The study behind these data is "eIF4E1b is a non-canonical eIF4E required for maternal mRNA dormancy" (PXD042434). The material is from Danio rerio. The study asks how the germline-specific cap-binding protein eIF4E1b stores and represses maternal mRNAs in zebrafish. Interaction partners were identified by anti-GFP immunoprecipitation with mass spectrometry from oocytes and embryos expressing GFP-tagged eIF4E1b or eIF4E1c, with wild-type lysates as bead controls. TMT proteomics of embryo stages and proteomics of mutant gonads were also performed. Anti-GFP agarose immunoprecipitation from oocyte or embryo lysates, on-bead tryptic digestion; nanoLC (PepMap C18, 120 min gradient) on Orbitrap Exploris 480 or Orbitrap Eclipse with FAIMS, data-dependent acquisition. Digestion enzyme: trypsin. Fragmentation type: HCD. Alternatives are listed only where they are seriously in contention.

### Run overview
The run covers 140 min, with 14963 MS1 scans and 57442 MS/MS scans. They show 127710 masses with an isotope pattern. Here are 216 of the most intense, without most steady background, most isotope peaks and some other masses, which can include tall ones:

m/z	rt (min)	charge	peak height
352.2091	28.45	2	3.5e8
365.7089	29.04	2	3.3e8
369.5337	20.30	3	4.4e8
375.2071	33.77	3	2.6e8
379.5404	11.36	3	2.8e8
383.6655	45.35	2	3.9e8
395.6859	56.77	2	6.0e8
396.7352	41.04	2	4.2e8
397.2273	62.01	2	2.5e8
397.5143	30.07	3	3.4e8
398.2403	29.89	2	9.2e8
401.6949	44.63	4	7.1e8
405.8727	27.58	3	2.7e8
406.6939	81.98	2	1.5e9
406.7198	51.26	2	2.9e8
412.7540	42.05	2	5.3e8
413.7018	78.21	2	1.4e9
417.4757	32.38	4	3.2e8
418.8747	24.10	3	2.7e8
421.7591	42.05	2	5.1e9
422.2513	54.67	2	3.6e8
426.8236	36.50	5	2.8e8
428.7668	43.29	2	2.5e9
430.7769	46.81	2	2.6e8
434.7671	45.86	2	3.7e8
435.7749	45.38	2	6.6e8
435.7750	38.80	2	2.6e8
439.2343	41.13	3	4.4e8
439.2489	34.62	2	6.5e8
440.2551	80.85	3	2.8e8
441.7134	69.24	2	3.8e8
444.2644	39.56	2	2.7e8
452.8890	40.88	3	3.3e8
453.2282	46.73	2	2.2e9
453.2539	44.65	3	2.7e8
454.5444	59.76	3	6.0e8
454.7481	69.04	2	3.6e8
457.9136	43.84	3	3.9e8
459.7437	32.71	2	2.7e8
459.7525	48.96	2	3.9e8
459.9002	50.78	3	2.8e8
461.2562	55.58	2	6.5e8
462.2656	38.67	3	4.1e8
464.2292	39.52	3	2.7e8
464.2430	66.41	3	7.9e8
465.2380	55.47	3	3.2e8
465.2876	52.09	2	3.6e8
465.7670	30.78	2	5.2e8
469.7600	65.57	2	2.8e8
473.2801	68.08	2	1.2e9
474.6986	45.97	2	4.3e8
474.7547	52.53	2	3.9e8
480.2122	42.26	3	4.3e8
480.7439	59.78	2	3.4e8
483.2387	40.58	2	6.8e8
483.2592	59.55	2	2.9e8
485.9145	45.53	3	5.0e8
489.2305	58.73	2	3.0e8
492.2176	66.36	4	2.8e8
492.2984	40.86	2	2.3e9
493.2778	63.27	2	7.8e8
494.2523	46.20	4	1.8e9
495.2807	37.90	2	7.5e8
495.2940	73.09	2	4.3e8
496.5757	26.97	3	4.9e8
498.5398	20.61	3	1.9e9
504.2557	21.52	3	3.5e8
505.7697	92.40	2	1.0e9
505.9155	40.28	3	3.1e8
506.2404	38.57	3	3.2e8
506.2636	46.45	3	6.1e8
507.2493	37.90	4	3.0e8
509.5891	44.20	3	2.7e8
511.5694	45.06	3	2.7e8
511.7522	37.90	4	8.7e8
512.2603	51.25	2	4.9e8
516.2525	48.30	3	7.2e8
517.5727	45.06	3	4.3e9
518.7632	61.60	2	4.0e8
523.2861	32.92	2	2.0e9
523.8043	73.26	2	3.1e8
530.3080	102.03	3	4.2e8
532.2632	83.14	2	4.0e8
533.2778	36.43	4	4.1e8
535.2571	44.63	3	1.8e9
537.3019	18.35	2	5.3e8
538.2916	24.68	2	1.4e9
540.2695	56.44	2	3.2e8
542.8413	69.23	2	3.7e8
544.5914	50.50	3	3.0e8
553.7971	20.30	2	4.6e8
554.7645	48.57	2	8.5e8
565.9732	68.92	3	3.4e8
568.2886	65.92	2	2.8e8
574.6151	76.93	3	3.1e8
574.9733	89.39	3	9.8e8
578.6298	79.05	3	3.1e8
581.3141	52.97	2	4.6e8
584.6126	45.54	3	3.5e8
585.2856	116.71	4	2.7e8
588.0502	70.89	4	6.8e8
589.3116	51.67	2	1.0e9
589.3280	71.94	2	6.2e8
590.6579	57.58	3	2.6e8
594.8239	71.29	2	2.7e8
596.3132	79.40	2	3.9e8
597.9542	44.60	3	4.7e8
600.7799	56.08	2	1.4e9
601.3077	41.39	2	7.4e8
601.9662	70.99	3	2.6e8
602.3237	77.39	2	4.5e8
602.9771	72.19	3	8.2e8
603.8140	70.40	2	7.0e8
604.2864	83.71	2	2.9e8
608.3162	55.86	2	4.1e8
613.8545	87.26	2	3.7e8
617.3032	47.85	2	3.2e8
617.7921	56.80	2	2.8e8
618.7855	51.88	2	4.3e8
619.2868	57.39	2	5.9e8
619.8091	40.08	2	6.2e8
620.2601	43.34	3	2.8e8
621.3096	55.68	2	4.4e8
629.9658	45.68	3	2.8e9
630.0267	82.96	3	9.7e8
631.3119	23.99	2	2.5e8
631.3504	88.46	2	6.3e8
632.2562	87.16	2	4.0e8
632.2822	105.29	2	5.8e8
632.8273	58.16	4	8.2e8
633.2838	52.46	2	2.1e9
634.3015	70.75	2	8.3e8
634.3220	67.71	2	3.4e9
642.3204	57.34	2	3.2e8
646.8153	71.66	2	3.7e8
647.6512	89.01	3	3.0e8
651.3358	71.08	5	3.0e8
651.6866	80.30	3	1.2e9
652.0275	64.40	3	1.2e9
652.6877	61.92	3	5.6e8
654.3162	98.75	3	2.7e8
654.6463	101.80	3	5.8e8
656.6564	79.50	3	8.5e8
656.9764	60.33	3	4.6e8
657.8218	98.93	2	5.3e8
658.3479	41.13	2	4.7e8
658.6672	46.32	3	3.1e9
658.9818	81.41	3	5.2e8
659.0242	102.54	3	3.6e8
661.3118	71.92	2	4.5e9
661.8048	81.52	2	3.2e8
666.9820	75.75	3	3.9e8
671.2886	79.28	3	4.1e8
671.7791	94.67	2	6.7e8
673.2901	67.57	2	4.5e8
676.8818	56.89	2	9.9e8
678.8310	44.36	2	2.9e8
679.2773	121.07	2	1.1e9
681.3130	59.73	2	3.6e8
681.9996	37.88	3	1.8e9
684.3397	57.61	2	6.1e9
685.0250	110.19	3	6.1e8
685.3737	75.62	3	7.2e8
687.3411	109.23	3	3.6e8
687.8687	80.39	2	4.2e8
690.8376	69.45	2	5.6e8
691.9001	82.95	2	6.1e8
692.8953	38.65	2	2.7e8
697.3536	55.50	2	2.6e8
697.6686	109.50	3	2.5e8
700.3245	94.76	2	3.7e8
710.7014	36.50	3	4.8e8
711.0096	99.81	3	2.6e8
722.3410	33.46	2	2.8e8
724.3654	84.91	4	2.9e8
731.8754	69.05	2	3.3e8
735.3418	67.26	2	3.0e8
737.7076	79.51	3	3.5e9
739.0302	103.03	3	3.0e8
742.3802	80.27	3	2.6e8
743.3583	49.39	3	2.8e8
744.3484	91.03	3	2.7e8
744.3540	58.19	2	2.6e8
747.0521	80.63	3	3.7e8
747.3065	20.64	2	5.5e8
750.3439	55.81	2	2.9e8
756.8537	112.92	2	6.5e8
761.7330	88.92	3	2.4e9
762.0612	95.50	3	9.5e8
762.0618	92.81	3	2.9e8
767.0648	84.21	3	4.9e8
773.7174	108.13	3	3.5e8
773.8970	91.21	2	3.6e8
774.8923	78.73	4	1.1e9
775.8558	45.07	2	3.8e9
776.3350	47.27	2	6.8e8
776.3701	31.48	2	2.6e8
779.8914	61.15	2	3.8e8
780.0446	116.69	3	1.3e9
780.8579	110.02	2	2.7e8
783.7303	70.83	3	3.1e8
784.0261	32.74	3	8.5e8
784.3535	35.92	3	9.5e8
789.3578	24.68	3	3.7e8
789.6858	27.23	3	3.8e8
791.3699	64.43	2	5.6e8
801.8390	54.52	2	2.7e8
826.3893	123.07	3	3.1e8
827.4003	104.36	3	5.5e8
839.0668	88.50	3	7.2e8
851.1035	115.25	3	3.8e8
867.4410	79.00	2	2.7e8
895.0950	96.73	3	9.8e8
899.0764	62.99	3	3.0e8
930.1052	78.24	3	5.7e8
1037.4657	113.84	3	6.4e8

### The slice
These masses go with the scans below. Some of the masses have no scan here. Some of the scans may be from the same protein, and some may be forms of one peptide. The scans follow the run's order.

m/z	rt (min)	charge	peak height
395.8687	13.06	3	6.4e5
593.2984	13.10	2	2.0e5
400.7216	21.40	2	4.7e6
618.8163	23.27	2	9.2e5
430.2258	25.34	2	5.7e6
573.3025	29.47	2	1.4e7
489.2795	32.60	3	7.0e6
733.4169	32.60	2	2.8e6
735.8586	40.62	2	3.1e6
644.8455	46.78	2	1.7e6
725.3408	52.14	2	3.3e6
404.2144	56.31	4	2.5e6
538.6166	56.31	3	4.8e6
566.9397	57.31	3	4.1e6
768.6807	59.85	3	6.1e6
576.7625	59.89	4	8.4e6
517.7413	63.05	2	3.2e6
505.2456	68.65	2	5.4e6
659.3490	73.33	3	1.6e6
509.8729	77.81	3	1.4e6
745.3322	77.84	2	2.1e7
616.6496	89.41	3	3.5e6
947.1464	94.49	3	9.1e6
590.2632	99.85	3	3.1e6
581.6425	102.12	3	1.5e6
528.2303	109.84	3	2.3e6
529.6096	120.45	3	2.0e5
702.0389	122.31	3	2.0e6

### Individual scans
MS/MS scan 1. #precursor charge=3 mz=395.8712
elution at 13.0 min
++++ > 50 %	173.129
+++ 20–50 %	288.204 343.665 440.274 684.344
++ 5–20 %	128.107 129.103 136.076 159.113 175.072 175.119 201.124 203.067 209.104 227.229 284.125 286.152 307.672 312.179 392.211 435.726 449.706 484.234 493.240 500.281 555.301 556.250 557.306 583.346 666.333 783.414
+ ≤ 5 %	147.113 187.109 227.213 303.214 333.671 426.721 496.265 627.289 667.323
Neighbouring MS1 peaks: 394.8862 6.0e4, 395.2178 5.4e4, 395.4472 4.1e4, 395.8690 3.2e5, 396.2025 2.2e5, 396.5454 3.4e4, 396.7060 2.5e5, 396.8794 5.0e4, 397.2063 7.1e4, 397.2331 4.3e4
Identified fragments:
173.129 a2
440.274 y3
684.344 y5
493.240 y8 2+
159.113 SV-CO internal
555.301 y4
175.072 DS-CO internal
201.124 b2
129.103 y1-H2O
203.067 DS internal
435.726 y7 2+
783.414 y6
666.333 y5-H2O
392.211 y6 2+
303.214 y2
333.671 y5-H2O 2+
426.721 y7-H2O 2+
187.109 SV internal
147.113 y1
667.323 y5-NH3
Proposed sequence: SIDSVEDHRK 90%

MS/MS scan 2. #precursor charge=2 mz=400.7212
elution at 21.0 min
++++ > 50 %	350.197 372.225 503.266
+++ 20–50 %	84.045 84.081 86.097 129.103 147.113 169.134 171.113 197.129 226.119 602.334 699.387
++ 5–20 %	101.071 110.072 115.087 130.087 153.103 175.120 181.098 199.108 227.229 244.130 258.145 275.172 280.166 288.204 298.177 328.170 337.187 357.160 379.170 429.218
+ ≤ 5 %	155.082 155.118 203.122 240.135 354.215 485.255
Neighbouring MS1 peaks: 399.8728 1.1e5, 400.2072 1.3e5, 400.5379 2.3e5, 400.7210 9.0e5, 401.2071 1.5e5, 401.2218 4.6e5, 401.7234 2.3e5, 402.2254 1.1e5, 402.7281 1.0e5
Identified fragments:
372.225 y3
350.197 y6 2+
503.266 y4
602.334 y5
129.103 y1-H2O
169.134 PV-CO internal
171.113 a2
197.129 PV internal
84.081 imm K-NH3
226.119 PQ internal
84.045 imm Q-NH3
699.387 y6
147.113 y1
199.108 b2
130.087 y1-NH3
298.177 b3
328.170 PVM internal
258.145 y2-NH3
429.218 b4
101.071 imm Q
181.098 b2-H2O
280.166 b3-H2O
357.160 MPQ internal
275.172 y2
485.255 y4-H2O
354.215 y3-H2O
Proposed sequence: TPVMPQK 99%

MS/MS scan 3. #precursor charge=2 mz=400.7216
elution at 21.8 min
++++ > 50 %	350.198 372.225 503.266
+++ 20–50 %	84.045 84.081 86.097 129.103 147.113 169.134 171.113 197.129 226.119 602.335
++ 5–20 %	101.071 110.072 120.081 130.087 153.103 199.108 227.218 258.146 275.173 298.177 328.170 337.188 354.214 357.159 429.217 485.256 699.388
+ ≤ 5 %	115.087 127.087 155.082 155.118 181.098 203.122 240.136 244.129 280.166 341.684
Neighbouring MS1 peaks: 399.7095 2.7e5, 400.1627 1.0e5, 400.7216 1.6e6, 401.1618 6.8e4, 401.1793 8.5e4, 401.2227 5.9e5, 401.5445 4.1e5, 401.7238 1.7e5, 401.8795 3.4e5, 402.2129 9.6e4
The same precursor as scan 2. Shared peaks include scan 2's b4, y1, y2, y3, y4, y5, y6 and y6 2+.
Identified fragments:
372.225 y3
350.198 y6 2+
503.266 y4
169.134 PV-CO internal
602.335 y5
171.113 a2
129.103 y1-H2O
226.119 PQ internal
197.129 PV internal
147.113 y1
84.045 imm Q-NH3
84.081 imm K-NH3
199.108 b2
699.388 y6
298.177 b3
130.087 y1-NH3
328.170 PVM internal
429.217 b4
258.146 y2-NH3
101.071 imm Q
275.173 y2
485.256 y4-H2O
354.214 y3-H2O
357.159 MPQ internal
280.166 b3-H2O
181.098 b2-H2O
341.684 y6-NH3 2+
Proposed sequence: TPVMPQK 99%

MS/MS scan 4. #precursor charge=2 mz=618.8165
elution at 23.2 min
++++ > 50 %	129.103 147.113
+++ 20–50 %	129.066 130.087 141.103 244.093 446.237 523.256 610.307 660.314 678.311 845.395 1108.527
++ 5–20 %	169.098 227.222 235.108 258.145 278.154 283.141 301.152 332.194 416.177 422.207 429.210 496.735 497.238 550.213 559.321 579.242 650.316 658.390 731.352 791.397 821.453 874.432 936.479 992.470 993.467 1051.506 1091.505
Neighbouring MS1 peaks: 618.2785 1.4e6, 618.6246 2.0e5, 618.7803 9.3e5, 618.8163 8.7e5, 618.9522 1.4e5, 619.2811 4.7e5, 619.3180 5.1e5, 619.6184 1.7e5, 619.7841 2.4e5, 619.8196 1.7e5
Identified fragments:
129.103 y1-H2O
147.113 y1
1108.527 y10
130.087 y1-NH3
446.237 y4
678.311 b6
610.307 p-NH3 2+
559.321 y5
791.397 b7
332.194 y3
821.453 y7
169.098 b2-NH3
416.177 b4
1091.505 y10-NH3
301.152 b3
658.390 y6
429.210 y4-NH3
1051.506 y9
258.145 y2-NH3
579.242 b5
650.316 a6
936.479 y8
283.141 b3-H2O
Proposed sequence: KGDDYVINGQK 99%
Another precursor seems to contribute: GADFNAHTGSMK, charge 2, m/z 618.28; its peaks: b2 129.066, b3 244.093, y2 278.154, y4 422.207, y5 523.256, y6 660.314, y7 731.352, y8 845.395, y9 992.470

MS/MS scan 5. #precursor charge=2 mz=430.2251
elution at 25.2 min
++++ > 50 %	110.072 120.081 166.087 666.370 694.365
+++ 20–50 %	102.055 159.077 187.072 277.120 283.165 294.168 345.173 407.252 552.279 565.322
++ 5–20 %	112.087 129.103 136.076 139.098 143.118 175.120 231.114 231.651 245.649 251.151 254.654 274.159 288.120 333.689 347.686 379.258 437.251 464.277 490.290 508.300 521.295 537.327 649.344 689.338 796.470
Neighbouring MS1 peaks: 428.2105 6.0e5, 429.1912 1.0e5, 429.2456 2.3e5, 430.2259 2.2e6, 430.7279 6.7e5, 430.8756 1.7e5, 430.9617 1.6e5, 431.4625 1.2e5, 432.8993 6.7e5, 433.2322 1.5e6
Identified fragments:
120.081 imm F
166.087 y1
694.365 b6
666.370 a6
110.072 imm H
565.322 b5
102.055 imm E
294.168 b2
277.120 y2-H2O
283.165 b5 2+
407.252 b3
187.072 GE internal
159.077 TG internal
508.300 b4
379.258 a3
347.686 b6 2+
254.654 b4 2+
537.327 a5
112.087 imm R-NH3
274.159 b5-H2O 2+
288.120 TGE internal
245.649 b4-H2O 2+
490.290 b4-H2O
251.151 HL internal
Proposed sequence: RHLTGEF 95%

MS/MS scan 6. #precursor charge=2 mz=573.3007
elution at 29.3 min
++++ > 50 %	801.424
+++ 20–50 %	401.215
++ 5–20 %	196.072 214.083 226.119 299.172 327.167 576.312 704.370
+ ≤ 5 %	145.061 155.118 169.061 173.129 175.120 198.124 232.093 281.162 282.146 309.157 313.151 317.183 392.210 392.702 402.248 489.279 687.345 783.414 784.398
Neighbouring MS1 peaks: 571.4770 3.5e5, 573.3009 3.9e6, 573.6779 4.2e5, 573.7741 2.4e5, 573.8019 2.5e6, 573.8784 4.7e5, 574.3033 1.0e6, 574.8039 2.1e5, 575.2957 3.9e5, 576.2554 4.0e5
Identified fragments:
801.424 y8
401.215 y8 2+
214.083 b3-H2O
576.312 y6
704.370 y7
226.119 PQ internal
327.167 b4-H2O
232.093 b3
392.702 y8-NH3 2+
784.398 y8-NH3
175.120 y1
783.414 y8-H2O
489.279 y5
687.345 y7-NH3
198.124 PQ-CO internal
402.248 y4
145.061 b2
313.151 PQS internal
392.210 y8-H2O 2+
Proposed sequence: GSSIPQSSGGIR 99%

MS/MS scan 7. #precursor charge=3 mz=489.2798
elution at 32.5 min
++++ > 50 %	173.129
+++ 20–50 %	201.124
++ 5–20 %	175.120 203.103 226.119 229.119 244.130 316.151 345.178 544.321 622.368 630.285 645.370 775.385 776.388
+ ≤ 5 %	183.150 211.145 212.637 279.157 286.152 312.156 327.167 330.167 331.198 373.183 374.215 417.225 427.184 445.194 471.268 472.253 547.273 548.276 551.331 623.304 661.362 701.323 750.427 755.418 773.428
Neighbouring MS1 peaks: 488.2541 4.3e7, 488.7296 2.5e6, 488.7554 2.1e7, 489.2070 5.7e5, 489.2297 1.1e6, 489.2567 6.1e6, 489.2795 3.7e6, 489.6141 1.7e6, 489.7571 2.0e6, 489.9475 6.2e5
Identified fragments:
175.120 y1
544.321 y5
622.368 b6
645.370 y6
750.427 b8
773.428 y8
374.215 y3
551.331 b5
286.152 y2-NH3
755.418 y8-H2O
Proposed sequence: TRPPVAAGATGLAQR 90%

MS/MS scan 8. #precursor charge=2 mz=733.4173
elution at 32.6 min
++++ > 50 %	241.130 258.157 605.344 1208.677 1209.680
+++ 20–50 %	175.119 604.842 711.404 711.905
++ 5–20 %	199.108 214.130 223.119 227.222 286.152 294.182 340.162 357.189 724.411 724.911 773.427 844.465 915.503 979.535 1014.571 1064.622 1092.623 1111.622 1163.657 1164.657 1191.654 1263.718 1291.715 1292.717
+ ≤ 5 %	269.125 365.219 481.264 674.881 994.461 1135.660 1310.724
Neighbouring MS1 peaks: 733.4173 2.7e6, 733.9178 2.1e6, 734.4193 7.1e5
Identified fragments:
1209.680 y13 iso1
1208.677 y13
241.130 b2-NH3
605.344 b6-NH3
258.157 b2
604.842 y13 2+
175.119 y1
724.911 p-NH3 2+
915.503 y10
1111.622 y12
979.535 b11
1164.657 b13 iso1
844.465 y9
1292.717 b14 iso1
1092.623 b12
1163.657 b13
286.152 y2-NH3
773.427 y8
1291.715 b14
1263.718 a14
1191.654 y13-NH3
724.411 p-H2O 2+
1064.622 a12
357.189 y3-NH3
294.182 PPV internal
1014.571 y11
1135.660 a13
481.264 b11-H2O 2+
365.219 PPVA internal
Proposed sequence: TRPPVAAGATGLAQR 99%

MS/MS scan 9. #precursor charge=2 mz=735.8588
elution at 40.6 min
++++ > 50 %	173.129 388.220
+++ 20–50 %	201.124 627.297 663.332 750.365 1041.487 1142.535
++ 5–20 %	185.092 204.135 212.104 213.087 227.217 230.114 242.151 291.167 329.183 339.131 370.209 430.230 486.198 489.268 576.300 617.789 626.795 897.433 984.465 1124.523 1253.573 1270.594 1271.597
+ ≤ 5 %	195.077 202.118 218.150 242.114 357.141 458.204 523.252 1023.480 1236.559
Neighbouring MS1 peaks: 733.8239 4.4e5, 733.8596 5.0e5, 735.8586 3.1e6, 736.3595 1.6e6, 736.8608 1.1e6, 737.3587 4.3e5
Identified fragments:
388.220 y4
173.129 a2
1142.535 y12
750.365 y8
1041.487 y11
201.124 b2
627.297 y13-H2O 2+ iso1
663.332 y7
897.433 y9
626.795 y13-H2O 2+
489.268 y5
984.465 y10
230.114 QT internal
204.135 y2
185.092 PS internal
576.300 y6
291.167 y3
329.183 b3
212.104 QT-H2O internal
370.209 y4-H2O
1253.573 y13-NH3
1124.523 y12-H2O
1271.597 y13 iso1
430.230 b4
242.151 LQ internal
1270.594 y13
1023.480 y11-H2O
202.118 QT-CO internal
242.114 PSG internal
Proposed sequence: SLQTGSFSSSTPSGK 99%

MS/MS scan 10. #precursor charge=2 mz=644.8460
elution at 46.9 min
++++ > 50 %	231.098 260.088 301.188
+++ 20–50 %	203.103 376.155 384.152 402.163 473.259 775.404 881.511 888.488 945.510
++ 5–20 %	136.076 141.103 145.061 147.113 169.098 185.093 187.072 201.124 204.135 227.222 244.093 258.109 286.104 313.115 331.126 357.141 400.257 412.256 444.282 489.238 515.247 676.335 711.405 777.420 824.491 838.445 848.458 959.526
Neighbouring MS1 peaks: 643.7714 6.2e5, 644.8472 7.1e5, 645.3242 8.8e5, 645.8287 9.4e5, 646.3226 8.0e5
Identified fragments:
231.098 b2
203.103 a2
945.510 y9
473.259 y9 2+
881.511 y9-CH4SO
444.282 y4
147.113 y1
777.420 y7
848.458 y8
Proposed sequence: TEIPASVM[Oxidation]PVTK 99%

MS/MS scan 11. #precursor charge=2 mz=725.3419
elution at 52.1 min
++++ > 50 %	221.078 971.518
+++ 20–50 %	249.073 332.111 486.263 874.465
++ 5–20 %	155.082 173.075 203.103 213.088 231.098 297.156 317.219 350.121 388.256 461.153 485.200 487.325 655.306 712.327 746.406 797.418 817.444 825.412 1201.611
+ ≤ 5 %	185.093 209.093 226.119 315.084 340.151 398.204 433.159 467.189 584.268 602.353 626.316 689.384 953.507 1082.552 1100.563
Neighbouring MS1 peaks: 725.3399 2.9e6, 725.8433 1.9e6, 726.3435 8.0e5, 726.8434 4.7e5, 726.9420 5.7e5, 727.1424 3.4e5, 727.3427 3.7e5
Identified fragments:
971.518 y11
221.078 a2
249.073 b2
486.263 y11 2+
332.111 b3-H2O
874.465 y10
350.121 b3
746.406 y8
231.098 TE internal
485.200 PGAGSD internal
203.103 TE-CO internal
487.325 y5
817.444 y9
388.256 y4
213.088 TE-H2O internal
461.153 b4-H2O
1201.611 y13
155.082 PG internal
317.219 y3
689.384 y7
953.507 y11-H2O
226.119 PGA internal
1100.563 y12
602.353 y6
1082.552 y12-H2O
Proposed sequence: C[+45.9877]VTEPGAGSDVAGIK 90%

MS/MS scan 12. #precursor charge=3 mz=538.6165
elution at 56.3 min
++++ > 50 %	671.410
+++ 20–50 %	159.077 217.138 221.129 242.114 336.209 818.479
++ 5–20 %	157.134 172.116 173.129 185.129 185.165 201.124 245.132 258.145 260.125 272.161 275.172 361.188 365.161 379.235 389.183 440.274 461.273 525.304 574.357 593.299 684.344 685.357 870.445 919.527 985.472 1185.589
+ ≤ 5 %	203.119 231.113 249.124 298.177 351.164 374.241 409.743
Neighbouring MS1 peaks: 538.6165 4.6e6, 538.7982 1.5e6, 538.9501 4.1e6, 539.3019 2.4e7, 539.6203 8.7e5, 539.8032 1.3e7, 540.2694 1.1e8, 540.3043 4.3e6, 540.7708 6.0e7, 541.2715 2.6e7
Identified fragments:
217.138 a2
985.472 y8
440.274 y3
870.445 y7
245.132 b2
1185.589 y10
685.357 y12 2+
593.299 y10 2+
684.344 y5
272.161 ALS internal
Proposed sequence: MIALSIDSVEDHRK 90%

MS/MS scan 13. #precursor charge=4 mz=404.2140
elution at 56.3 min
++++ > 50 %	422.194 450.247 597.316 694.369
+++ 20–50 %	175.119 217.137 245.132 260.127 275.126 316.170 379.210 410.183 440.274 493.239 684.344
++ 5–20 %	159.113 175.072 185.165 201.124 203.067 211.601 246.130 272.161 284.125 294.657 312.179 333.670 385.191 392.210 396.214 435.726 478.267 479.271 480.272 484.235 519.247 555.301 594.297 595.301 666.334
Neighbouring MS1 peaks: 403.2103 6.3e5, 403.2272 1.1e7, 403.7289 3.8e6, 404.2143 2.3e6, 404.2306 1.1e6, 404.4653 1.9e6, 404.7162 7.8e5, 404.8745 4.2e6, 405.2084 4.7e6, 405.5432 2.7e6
The same neutral mass as scan 12, at another charge and at about the same time. Shared peaks include scan 12's b2, y3 and y5.
Identified fragments:
440.274 y3
217.137 a2
684.344 y5
493.239 y8 2+
316.170 b3
245.132 b2
435.726 y7 2+
555.301 y4
392.210 y6 2+
272.161 ALS internal
666.334 y5-H2O
484.235 y8-H2O 2+
333.670 y5-H2O 2+
Proposed sequence: MIALSIDSVEDHRK 99%

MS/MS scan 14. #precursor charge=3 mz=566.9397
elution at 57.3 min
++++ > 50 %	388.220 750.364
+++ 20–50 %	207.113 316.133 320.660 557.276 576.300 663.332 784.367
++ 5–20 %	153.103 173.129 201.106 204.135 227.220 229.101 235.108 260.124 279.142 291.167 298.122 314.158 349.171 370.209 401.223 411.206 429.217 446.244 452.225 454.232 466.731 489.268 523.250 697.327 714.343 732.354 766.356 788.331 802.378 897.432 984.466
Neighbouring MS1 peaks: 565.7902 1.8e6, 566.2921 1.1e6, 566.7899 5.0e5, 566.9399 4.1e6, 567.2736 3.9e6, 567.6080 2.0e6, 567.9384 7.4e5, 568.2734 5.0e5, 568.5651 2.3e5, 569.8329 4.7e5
Against scan 9, this peptide measures about 228.09 Da heavier. The peaks in common include that scan's y3, y4, y5, y6, y7, y8, y9 and y10. Shifted by that mass: that scan's b2 to 429.217 (b4 here), b3 to 557.276 (b5 here).
Identified fragments:
388.220 y4
750.364 y8
663.332 y7
576.300 y6
557.276 b5
207.113 SF-CO internal
316.133 b3
784.367 b8-H2O
201.106 a2
489.268 y5
204.135 y2
229.101 b2
429.217 b4
291.167 y3
897.432 y9
370.209 y4-H2O
411.206 b4-H2O
298.122 b3-H2O
235.108 SF internal
401.223 a4
732.354 y8-H2O
802.378 b8
984.466 y10
Proposed sequence: PMSLQTGSFSSSTPSGK 99%

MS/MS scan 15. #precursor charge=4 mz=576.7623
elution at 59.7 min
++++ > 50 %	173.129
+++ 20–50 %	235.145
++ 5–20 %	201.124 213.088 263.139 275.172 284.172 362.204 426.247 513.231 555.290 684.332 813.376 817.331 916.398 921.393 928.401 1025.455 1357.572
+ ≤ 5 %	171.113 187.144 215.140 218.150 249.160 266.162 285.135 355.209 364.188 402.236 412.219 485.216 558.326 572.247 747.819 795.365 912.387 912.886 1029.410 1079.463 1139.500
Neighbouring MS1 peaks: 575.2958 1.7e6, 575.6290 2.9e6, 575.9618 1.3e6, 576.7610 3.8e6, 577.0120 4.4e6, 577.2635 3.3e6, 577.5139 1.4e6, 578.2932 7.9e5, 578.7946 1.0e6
Identified fragments:
173.129 a2
235.145 YV-CO internal
201.124 b2
1025.455 y9
284.172 y2
813.376 y7
921.393 y16 2+
263.139 YV internal
513.231 y9 2+
213.088 PD internal
928.401 y8
1357.572 y12
684.332 y6
555.290 y5
426.247 y4
912.886 y16-NH3 2+
1079.463 b19 2+
747.819 y13 2+
266.162 y2-H2O
355.209 y3
1139.500 y10
795.365 y7-H2O
485.216 AEFH internal
364.188 b3
171.113 VA internal
285.135 FH internal
912.387 y16-H2O 2+
Proposed sequence: SLYVAEFHSMNPDEEEAAHK 99%

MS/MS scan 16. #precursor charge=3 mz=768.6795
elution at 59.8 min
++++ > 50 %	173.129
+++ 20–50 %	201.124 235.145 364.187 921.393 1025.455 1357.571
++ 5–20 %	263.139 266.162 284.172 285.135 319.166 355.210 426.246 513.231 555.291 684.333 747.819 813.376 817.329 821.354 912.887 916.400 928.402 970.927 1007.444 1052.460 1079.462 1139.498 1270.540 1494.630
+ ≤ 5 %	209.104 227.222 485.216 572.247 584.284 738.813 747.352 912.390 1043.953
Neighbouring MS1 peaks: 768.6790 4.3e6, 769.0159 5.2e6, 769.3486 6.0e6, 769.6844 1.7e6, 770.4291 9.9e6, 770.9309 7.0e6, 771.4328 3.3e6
Same neutral mass as scan 15, at another charge and at about the same time. Shared peaks include scan 15's y7, y8, y9, y9 2+, y10, y12, y13 2+ and y16 2+.
Identified fragments:
173.129 a2
201.124 b2
1025.455 y9
1357.571 y12
235.145 YV-CO internal
921.393 y16 2+
364.187 b3
284.172 y2
1052.460 y18 2+
970.927 y17 2+
1139.498 y10
747.819 y13 2+
813.376 y7
1270.540 y11
513.231 y9 2+
263.139 YV internal
821.354 y14 2+
1494.630 y13
1079.462 b19 2+
426.246 y4
266.162 y2-H2O
928.402 y8
912.887 y16-NH3 2+
684.333 y6
355.210 y3
555.291 y5
285.135 FH internal
1007.444 y9-H2O
485.216 AEFH internal
738.813 y13-H2O 2+
912.390 y16-H2O 2+
209.104 AH internal
1043.953 y18-NH3 2+
Proposed sequence: SLYVAEFHSMNPDEEEAAHK 99%

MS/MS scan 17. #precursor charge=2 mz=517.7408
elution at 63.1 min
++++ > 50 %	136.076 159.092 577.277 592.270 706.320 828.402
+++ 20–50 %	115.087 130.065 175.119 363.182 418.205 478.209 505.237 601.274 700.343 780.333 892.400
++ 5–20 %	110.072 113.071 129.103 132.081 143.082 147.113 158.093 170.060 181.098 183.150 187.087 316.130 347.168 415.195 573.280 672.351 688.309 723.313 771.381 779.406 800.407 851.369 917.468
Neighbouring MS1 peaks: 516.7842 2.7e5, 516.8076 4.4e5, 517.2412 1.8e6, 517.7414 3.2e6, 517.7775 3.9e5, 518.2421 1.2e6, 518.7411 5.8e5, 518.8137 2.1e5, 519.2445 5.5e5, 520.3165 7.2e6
Identified fragments:
159.092 imm W
706.320 y6
577.277 y5
175.119 y1
363.182 y3
892.400 y7
478.209 y4
115.087 a2
316.130 WE internal
688.309 y6-H2O
415.195 WEV internal
143.082 b2
158.093 y1-NH3
Proposed sequence: AAWEVDMGR 99%

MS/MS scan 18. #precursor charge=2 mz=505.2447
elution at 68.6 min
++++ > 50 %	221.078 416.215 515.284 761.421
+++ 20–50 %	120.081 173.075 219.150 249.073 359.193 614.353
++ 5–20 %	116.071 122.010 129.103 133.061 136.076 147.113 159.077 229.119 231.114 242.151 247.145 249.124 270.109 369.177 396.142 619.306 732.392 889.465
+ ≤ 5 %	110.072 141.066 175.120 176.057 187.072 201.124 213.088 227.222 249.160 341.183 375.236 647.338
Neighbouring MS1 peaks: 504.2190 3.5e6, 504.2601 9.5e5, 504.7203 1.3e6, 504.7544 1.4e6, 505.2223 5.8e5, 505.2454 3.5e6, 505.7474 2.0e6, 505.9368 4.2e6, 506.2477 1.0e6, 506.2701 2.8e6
Identified fragments:
221.078 a2
416.215 y4
761.421 y7
515.284 y5
120.081 imm F
249.073 b2
614.353 y6
359.193 y3
219.150 VF-CO internal
247.145 VF internal
396.142 b3
129.103 y1-H2O
147.113 y1
122.010 a1
270.109 GPD internal
369.177 VGPD internal
213.088 PD internal
341.183 y3-H2O
Proposed sequence: C[+45.9877]VFVVGPDK 90%

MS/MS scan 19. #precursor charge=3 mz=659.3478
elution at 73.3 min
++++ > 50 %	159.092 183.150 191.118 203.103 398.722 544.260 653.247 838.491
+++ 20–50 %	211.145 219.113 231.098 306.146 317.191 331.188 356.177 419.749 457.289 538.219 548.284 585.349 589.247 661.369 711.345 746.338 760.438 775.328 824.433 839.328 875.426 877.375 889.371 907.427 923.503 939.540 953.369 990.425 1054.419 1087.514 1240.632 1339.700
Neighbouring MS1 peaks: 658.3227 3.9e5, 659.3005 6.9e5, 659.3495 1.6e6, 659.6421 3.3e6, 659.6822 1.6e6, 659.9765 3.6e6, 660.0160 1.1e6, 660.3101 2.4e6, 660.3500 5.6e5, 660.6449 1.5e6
Identified fragments:
838.491 y8
191.118 a2
457.289 y4
219.113 b2
306.146 FTG internal
1240.632 y12
939.540 y9
419.749 y8 2+
1339.700 y13
585.349 y5
Proposed sequence: AFTGFIVDADTPGVQPGRK 90%

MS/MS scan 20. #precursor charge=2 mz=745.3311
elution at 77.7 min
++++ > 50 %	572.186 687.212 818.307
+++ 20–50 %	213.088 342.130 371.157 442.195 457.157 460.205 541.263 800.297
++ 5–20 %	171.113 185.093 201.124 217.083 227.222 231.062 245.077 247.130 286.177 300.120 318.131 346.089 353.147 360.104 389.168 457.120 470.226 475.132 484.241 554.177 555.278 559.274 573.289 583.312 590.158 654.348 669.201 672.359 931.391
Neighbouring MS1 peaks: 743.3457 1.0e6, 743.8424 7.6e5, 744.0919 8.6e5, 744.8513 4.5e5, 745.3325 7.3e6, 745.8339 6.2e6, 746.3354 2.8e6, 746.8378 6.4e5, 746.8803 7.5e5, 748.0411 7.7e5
Identified fragments:
818.307 y7
687.212 PDEDDD internal
572.186 PDEDD internal
457.157 PDED internal
342.130 PDE internal
800.297 y7-H2O
541.263 b6-H2O
247.130 y2
559.274 b6
389.168 ASET internal
470.226 b5-H2O
654.348 b7-H2O
300.120 SET-H2O internal
475.132 DEDD internal
931.391 y8
286.177 TAL internal
171.113 b2
346.089 DDD internal
318.131 SET internal
360.104 DED internal
672.359 b7
Proposed sequence: VASETALPDEDDDL 90%

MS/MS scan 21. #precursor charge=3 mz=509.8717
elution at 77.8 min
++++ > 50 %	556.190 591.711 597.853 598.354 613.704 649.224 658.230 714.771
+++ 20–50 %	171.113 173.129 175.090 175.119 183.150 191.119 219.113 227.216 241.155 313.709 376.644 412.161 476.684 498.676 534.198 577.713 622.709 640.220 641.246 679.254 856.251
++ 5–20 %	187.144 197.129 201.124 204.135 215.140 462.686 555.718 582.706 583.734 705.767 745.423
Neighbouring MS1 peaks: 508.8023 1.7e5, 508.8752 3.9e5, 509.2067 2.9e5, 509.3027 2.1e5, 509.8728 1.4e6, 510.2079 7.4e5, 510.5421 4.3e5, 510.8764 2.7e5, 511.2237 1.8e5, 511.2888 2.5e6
Identified fragments:
171.113 b2
856.251 y7
Proposed sequence: VASETALPDEDDDL + a calcium ion in place of two protons (+37.947 Da) (site open) 40%

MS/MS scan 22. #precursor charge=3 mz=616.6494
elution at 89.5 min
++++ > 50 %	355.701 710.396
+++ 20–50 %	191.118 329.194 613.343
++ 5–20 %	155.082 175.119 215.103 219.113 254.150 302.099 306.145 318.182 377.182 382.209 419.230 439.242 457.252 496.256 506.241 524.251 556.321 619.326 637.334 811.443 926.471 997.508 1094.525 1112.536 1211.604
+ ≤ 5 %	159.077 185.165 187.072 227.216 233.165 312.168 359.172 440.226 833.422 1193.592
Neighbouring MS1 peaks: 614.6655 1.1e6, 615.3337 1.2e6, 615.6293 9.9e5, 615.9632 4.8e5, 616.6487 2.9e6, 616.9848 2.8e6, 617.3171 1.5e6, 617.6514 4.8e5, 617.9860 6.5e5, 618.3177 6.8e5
Against scan 19, this peptide measures about 128.10 Da lighter. Shared peaks include scan 19's b2. Shifted by that mass, divided by the ion's charge: that scan's y4 to 329.194 (y3 here), y5 to 457.252 (y4 here), y8 to 710.396 (y7 here), y8 2+ to 355.701 (y7 2+ here), y9 to 811.443 (y8 here).
Identified fragments:
710.396 y7
355.701 y7 2+
613.343 y6
329.194 y3
191.118 a2
457.252 y4
306.145 FTG internal
219.113 b2
155.082 PG internal
811.443 y8
556.321 y5
1112.536 y11
524.251 b5
382.209 PGVQ internal
926.471 y9
175.119 y1
1211.604 y12
619.326 b6-H2O
1094.525 y11-H2O
637.334 b6
215.103 VD internal
496.256 a5
254.150 PGV internal
506.241 b5-H2O
997.508 y10
419.230 TGFI internal
439.242 y4-H2O
377.182 b4
318.182 GFI internal
302.099 DAD internal
187.072 DA internal
312.168 y3-NH3
359.172 b4-H2O
1193.592 y12-H2O
159.077 TG internal
833.422 b8-H2O
440.226 y4-NH3
Proposed sequence: AFTGFIVDADTPGVQPGR 99%

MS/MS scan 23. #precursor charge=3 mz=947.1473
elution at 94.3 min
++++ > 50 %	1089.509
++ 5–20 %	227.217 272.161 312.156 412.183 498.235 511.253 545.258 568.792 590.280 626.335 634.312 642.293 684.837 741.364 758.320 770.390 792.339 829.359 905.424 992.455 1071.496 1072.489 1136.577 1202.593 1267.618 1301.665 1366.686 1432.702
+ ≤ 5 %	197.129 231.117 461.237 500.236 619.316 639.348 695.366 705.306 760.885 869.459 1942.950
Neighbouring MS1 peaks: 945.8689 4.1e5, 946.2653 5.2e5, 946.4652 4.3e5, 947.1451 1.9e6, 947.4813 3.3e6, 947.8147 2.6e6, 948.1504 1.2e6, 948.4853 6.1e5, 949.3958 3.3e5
Identified fragments:
1089.509 y10
1202.593 y11
545.258 y10 2+
992.455 y9
272.161 b3
312.156 PVD internal
792.339 y7
1072.489 y10-NH3
626.335 PVDWK internal
1071.496 y10-H2O
905.424 y8
1301.665 y12
590.280 y5
511.253 PGQEV internal
1432.702 y13
412.183 PGQE internal
498.235 PVDW internal
642.293 PGQEVM internal
461.237 y4
695.366 b13-H2O 2+
760.885 b14-H2O 2+
231.117 VM internal
197.129 PV internal
705.306 y6
500.236 PSLSD internal
1942.950 y18
Proposed sequence: VATPVDWKPGQEVMVIPSLSDEEANK 90%

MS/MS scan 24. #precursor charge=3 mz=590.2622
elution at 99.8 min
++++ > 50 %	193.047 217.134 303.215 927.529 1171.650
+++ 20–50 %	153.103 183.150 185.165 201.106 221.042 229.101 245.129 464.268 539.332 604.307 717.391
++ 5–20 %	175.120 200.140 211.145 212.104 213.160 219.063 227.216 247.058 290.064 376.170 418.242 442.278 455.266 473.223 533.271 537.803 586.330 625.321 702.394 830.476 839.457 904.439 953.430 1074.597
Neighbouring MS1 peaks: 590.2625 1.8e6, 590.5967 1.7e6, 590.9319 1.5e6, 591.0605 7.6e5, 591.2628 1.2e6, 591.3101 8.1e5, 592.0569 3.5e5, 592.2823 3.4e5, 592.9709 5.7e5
Identified fragments:
927.529 y8
193.047 a2
303.215 y2
1171.650 y10
217.134 PF-CO internal
464.268 y8 2+
221.042 b2
717.391 y6
604.307 y5
201.106 PM-CO internal
245.129 PF internal
229.101 PM internal
183.150 PI-CO internal
211.145 PI internal
175.120 y1
830.476 y7
586.330 y10 2+
1074.597 y9
247.058 C[+45.9877]P internal
418.242 y3
219.063 C[+45.9877]P-CO internal
537.803 y9 2+
473.223 PMPF internal
533.271 y4
625.321 PIIADD internal
376.170 MPF internal
455.266 y8-H2O 2+
Proposed sequence: AC[+45.9877]C[+45.9877]PMPFPIIADDKR 90%

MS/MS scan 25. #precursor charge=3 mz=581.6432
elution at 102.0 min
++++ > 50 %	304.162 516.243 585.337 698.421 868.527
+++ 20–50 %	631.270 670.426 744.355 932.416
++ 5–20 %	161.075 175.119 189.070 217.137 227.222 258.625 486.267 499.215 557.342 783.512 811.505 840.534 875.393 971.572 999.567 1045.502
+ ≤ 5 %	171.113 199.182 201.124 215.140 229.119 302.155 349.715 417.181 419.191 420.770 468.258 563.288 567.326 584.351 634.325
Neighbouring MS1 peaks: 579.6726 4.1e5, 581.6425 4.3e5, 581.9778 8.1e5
Identified fragments:
516.243 y4
698.421 b6
304.162 y2
868.527 b8
585.337 b5
932.416 y8
631.270 y5
670.426 a6
744.355 y6
557.342 a5
999.567 b9
175.119 y1
971.572 a9
811.505 b7
783.512 a7
875.393 y7
258.625 y4 2+
486.267 b4
499.215 y4-NH3
1045.502 y9
840.534 a8
161.075 GM-CO internal
189.070 GM internal
419.191 y3
468.258 b4-H2O
229.119 LD internal
201.124 LS internal
302.155 LGM internal
349.715 b6 2+
171.113 LG internal
417.181 GMLD internal
567.326 b5-H2O
Proposed sequence: RELSVLLGMLDPDER 99%

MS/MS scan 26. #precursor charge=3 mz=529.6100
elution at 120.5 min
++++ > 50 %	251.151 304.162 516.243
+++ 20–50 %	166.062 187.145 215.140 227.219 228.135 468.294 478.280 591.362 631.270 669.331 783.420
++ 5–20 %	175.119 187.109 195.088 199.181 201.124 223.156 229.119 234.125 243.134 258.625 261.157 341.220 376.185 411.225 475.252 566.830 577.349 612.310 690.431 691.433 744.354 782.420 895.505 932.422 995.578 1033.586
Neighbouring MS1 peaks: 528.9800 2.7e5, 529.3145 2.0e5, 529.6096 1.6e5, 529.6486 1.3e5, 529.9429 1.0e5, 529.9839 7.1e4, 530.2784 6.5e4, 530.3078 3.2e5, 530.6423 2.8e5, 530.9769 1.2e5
Relative to scan 25, the neutral mass is about 156.10 Da lighter. Recurring here: that scan's y1, y2, y4, y4 2+, y5, y6 and y8.
Identified fragments:
516.243 y4
304.162 y2
631.270 y5
215.140 a2
175.119 y1
243.134 b2
258.625 y4 2+
411.225 b4-H2O
744.354 y6
932.422 y8
Proposed sequence: ELSVLLGMLDPDER 99%

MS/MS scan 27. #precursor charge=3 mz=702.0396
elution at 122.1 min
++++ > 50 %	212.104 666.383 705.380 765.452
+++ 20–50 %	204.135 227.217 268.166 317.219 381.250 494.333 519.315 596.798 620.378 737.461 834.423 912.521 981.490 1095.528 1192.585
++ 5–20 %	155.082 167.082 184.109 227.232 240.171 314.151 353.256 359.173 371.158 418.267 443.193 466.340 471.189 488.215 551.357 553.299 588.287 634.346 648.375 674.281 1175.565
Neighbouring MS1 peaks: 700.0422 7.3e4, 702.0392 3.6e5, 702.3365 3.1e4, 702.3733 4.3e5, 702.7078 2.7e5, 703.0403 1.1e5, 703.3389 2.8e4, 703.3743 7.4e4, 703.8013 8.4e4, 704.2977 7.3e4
Identified fragments:
666.383 b7
705.380 y7
212.104 PN internal
765.452 b8
204.135 y2
981.490 y9
1192.585 y11
834.423 y8
268.166 b3
381.250 b4
912.521 b9
596.798 y11 2+
1095.528 y10
519.315 y5
494.333 b5
317.219 y3
737.461 a8
634.346 y6
648.375 b7-H2O
155.082 b2
359.173 FPN internal
353.256 a4
1175.565 y11-NH3
551.357 b6
184.109 PN-CO internal
488.215 PNFE internal
674.281 PNFEAD internal
466.340 a5
240.171 a3
418.267 y4
588.287 y11-NH3 2+
Proposed sequence: PGILLGDVFPNFEADTTIGK 99%

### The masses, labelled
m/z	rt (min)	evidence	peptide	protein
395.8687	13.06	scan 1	SIDSVEDHRK	prdx6
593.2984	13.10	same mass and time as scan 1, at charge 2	SIDSVEDHRK	prdx6
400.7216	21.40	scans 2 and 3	TPVMPQK	ddx61
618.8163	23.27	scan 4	KGDDYVINGQK	acadm
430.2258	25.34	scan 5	RHLTGEF	ran
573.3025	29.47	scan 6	GSSIPQSSGGIR	ddx61
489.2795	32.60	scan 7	TRPPVAAGATGLAQR	acadm
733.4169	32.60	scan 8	TRPPVAAGATGLAQR	acadm
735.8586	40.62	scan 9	SLQTGSFSSSTPSGK	ddx61
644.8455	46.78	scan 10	TEIPASVM[Oxidation]PVTK	ddx61
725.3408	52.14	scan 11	C[+45.9877]VTEPGAGSDVAGIK	acadm
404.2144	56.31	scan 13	MIALSIDSVEDHRK	prdx6
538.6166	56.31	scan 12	MIALSIDSVEDHRK	prdx6
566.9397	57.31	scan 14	PMSLQTGSFSSSTPSGK	ddx61
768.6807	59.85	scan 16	SLYVAEFHSMNPDEEEAAHK	ddx61
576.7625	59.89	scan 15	SLYVAEFHSMNPDEEEAAHK	ddx61
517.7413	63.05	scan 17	AAWEVDMGR	acadm
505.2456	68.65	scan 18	C[+45.9877]VFVVGPDK	prdx6
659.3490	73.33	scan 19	AFTGFIVDADTPGVQPGRK	acadm
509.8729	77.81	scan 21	VASETALPDEDDDL and a calcium ion in place of two protons (+37.947 Da), position not fixed by the fragments (only a guess)	ran, if the peptide is right
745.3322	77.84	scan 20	VASETALPDEDDDL	ran
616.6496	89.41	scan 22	AFTGFIVDADTPGVQPGR	acadm
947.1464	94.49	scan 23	VATPVDWKPGQEVMVIPSLSDEEANK	prdx6
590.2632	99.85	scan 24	AC[+45.9877]C[+45.9877]PMPFPIIADDKR	prdx6
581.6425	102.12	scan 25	RELSVLLGMLDPDER	prdx6
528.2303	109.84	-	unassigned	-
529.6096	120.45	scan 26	ELSVLLGMLDPDER	prdx6
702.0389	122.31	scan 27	PGILLGDVFPNFEADTTIGK	prdx6

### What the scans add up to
- Scans 1, 12, 13, 18, 23, 24, 25, 26 and 27: 8 peptides of Peroxiredoxin-6 (prdx6, Q6PBK9). These scans cover residues 2-21, 67-80, 93-121, 132-140 and 174-199 of its 222 residues.
- Scans 2, 3, 6, 9, 10, 14, 15 and 16: 6 peptides of RNA helicase (ddx61, E7F1G8). These scans cover residues 6-17, 24-59 and 459-478 of its 483 residues.
- Scans 4, 7, 8, 11, 17, 19 and 22: 6 peptides of Medium-chain specific acyl-CoA dehydrogenase, mitochondrial (acadm, A2CG95). These scans cover residues 164-178, 184-194, 223-241, 285-299 and 345-353 of its 426 residues.
- Scans 5 and 20: 2 peptides of GTP-binding nuclear protein Ran (ran, P79735). These scans cover residues 28-34 and 202-215 of its 215 residues. Scan 21 may belong here too.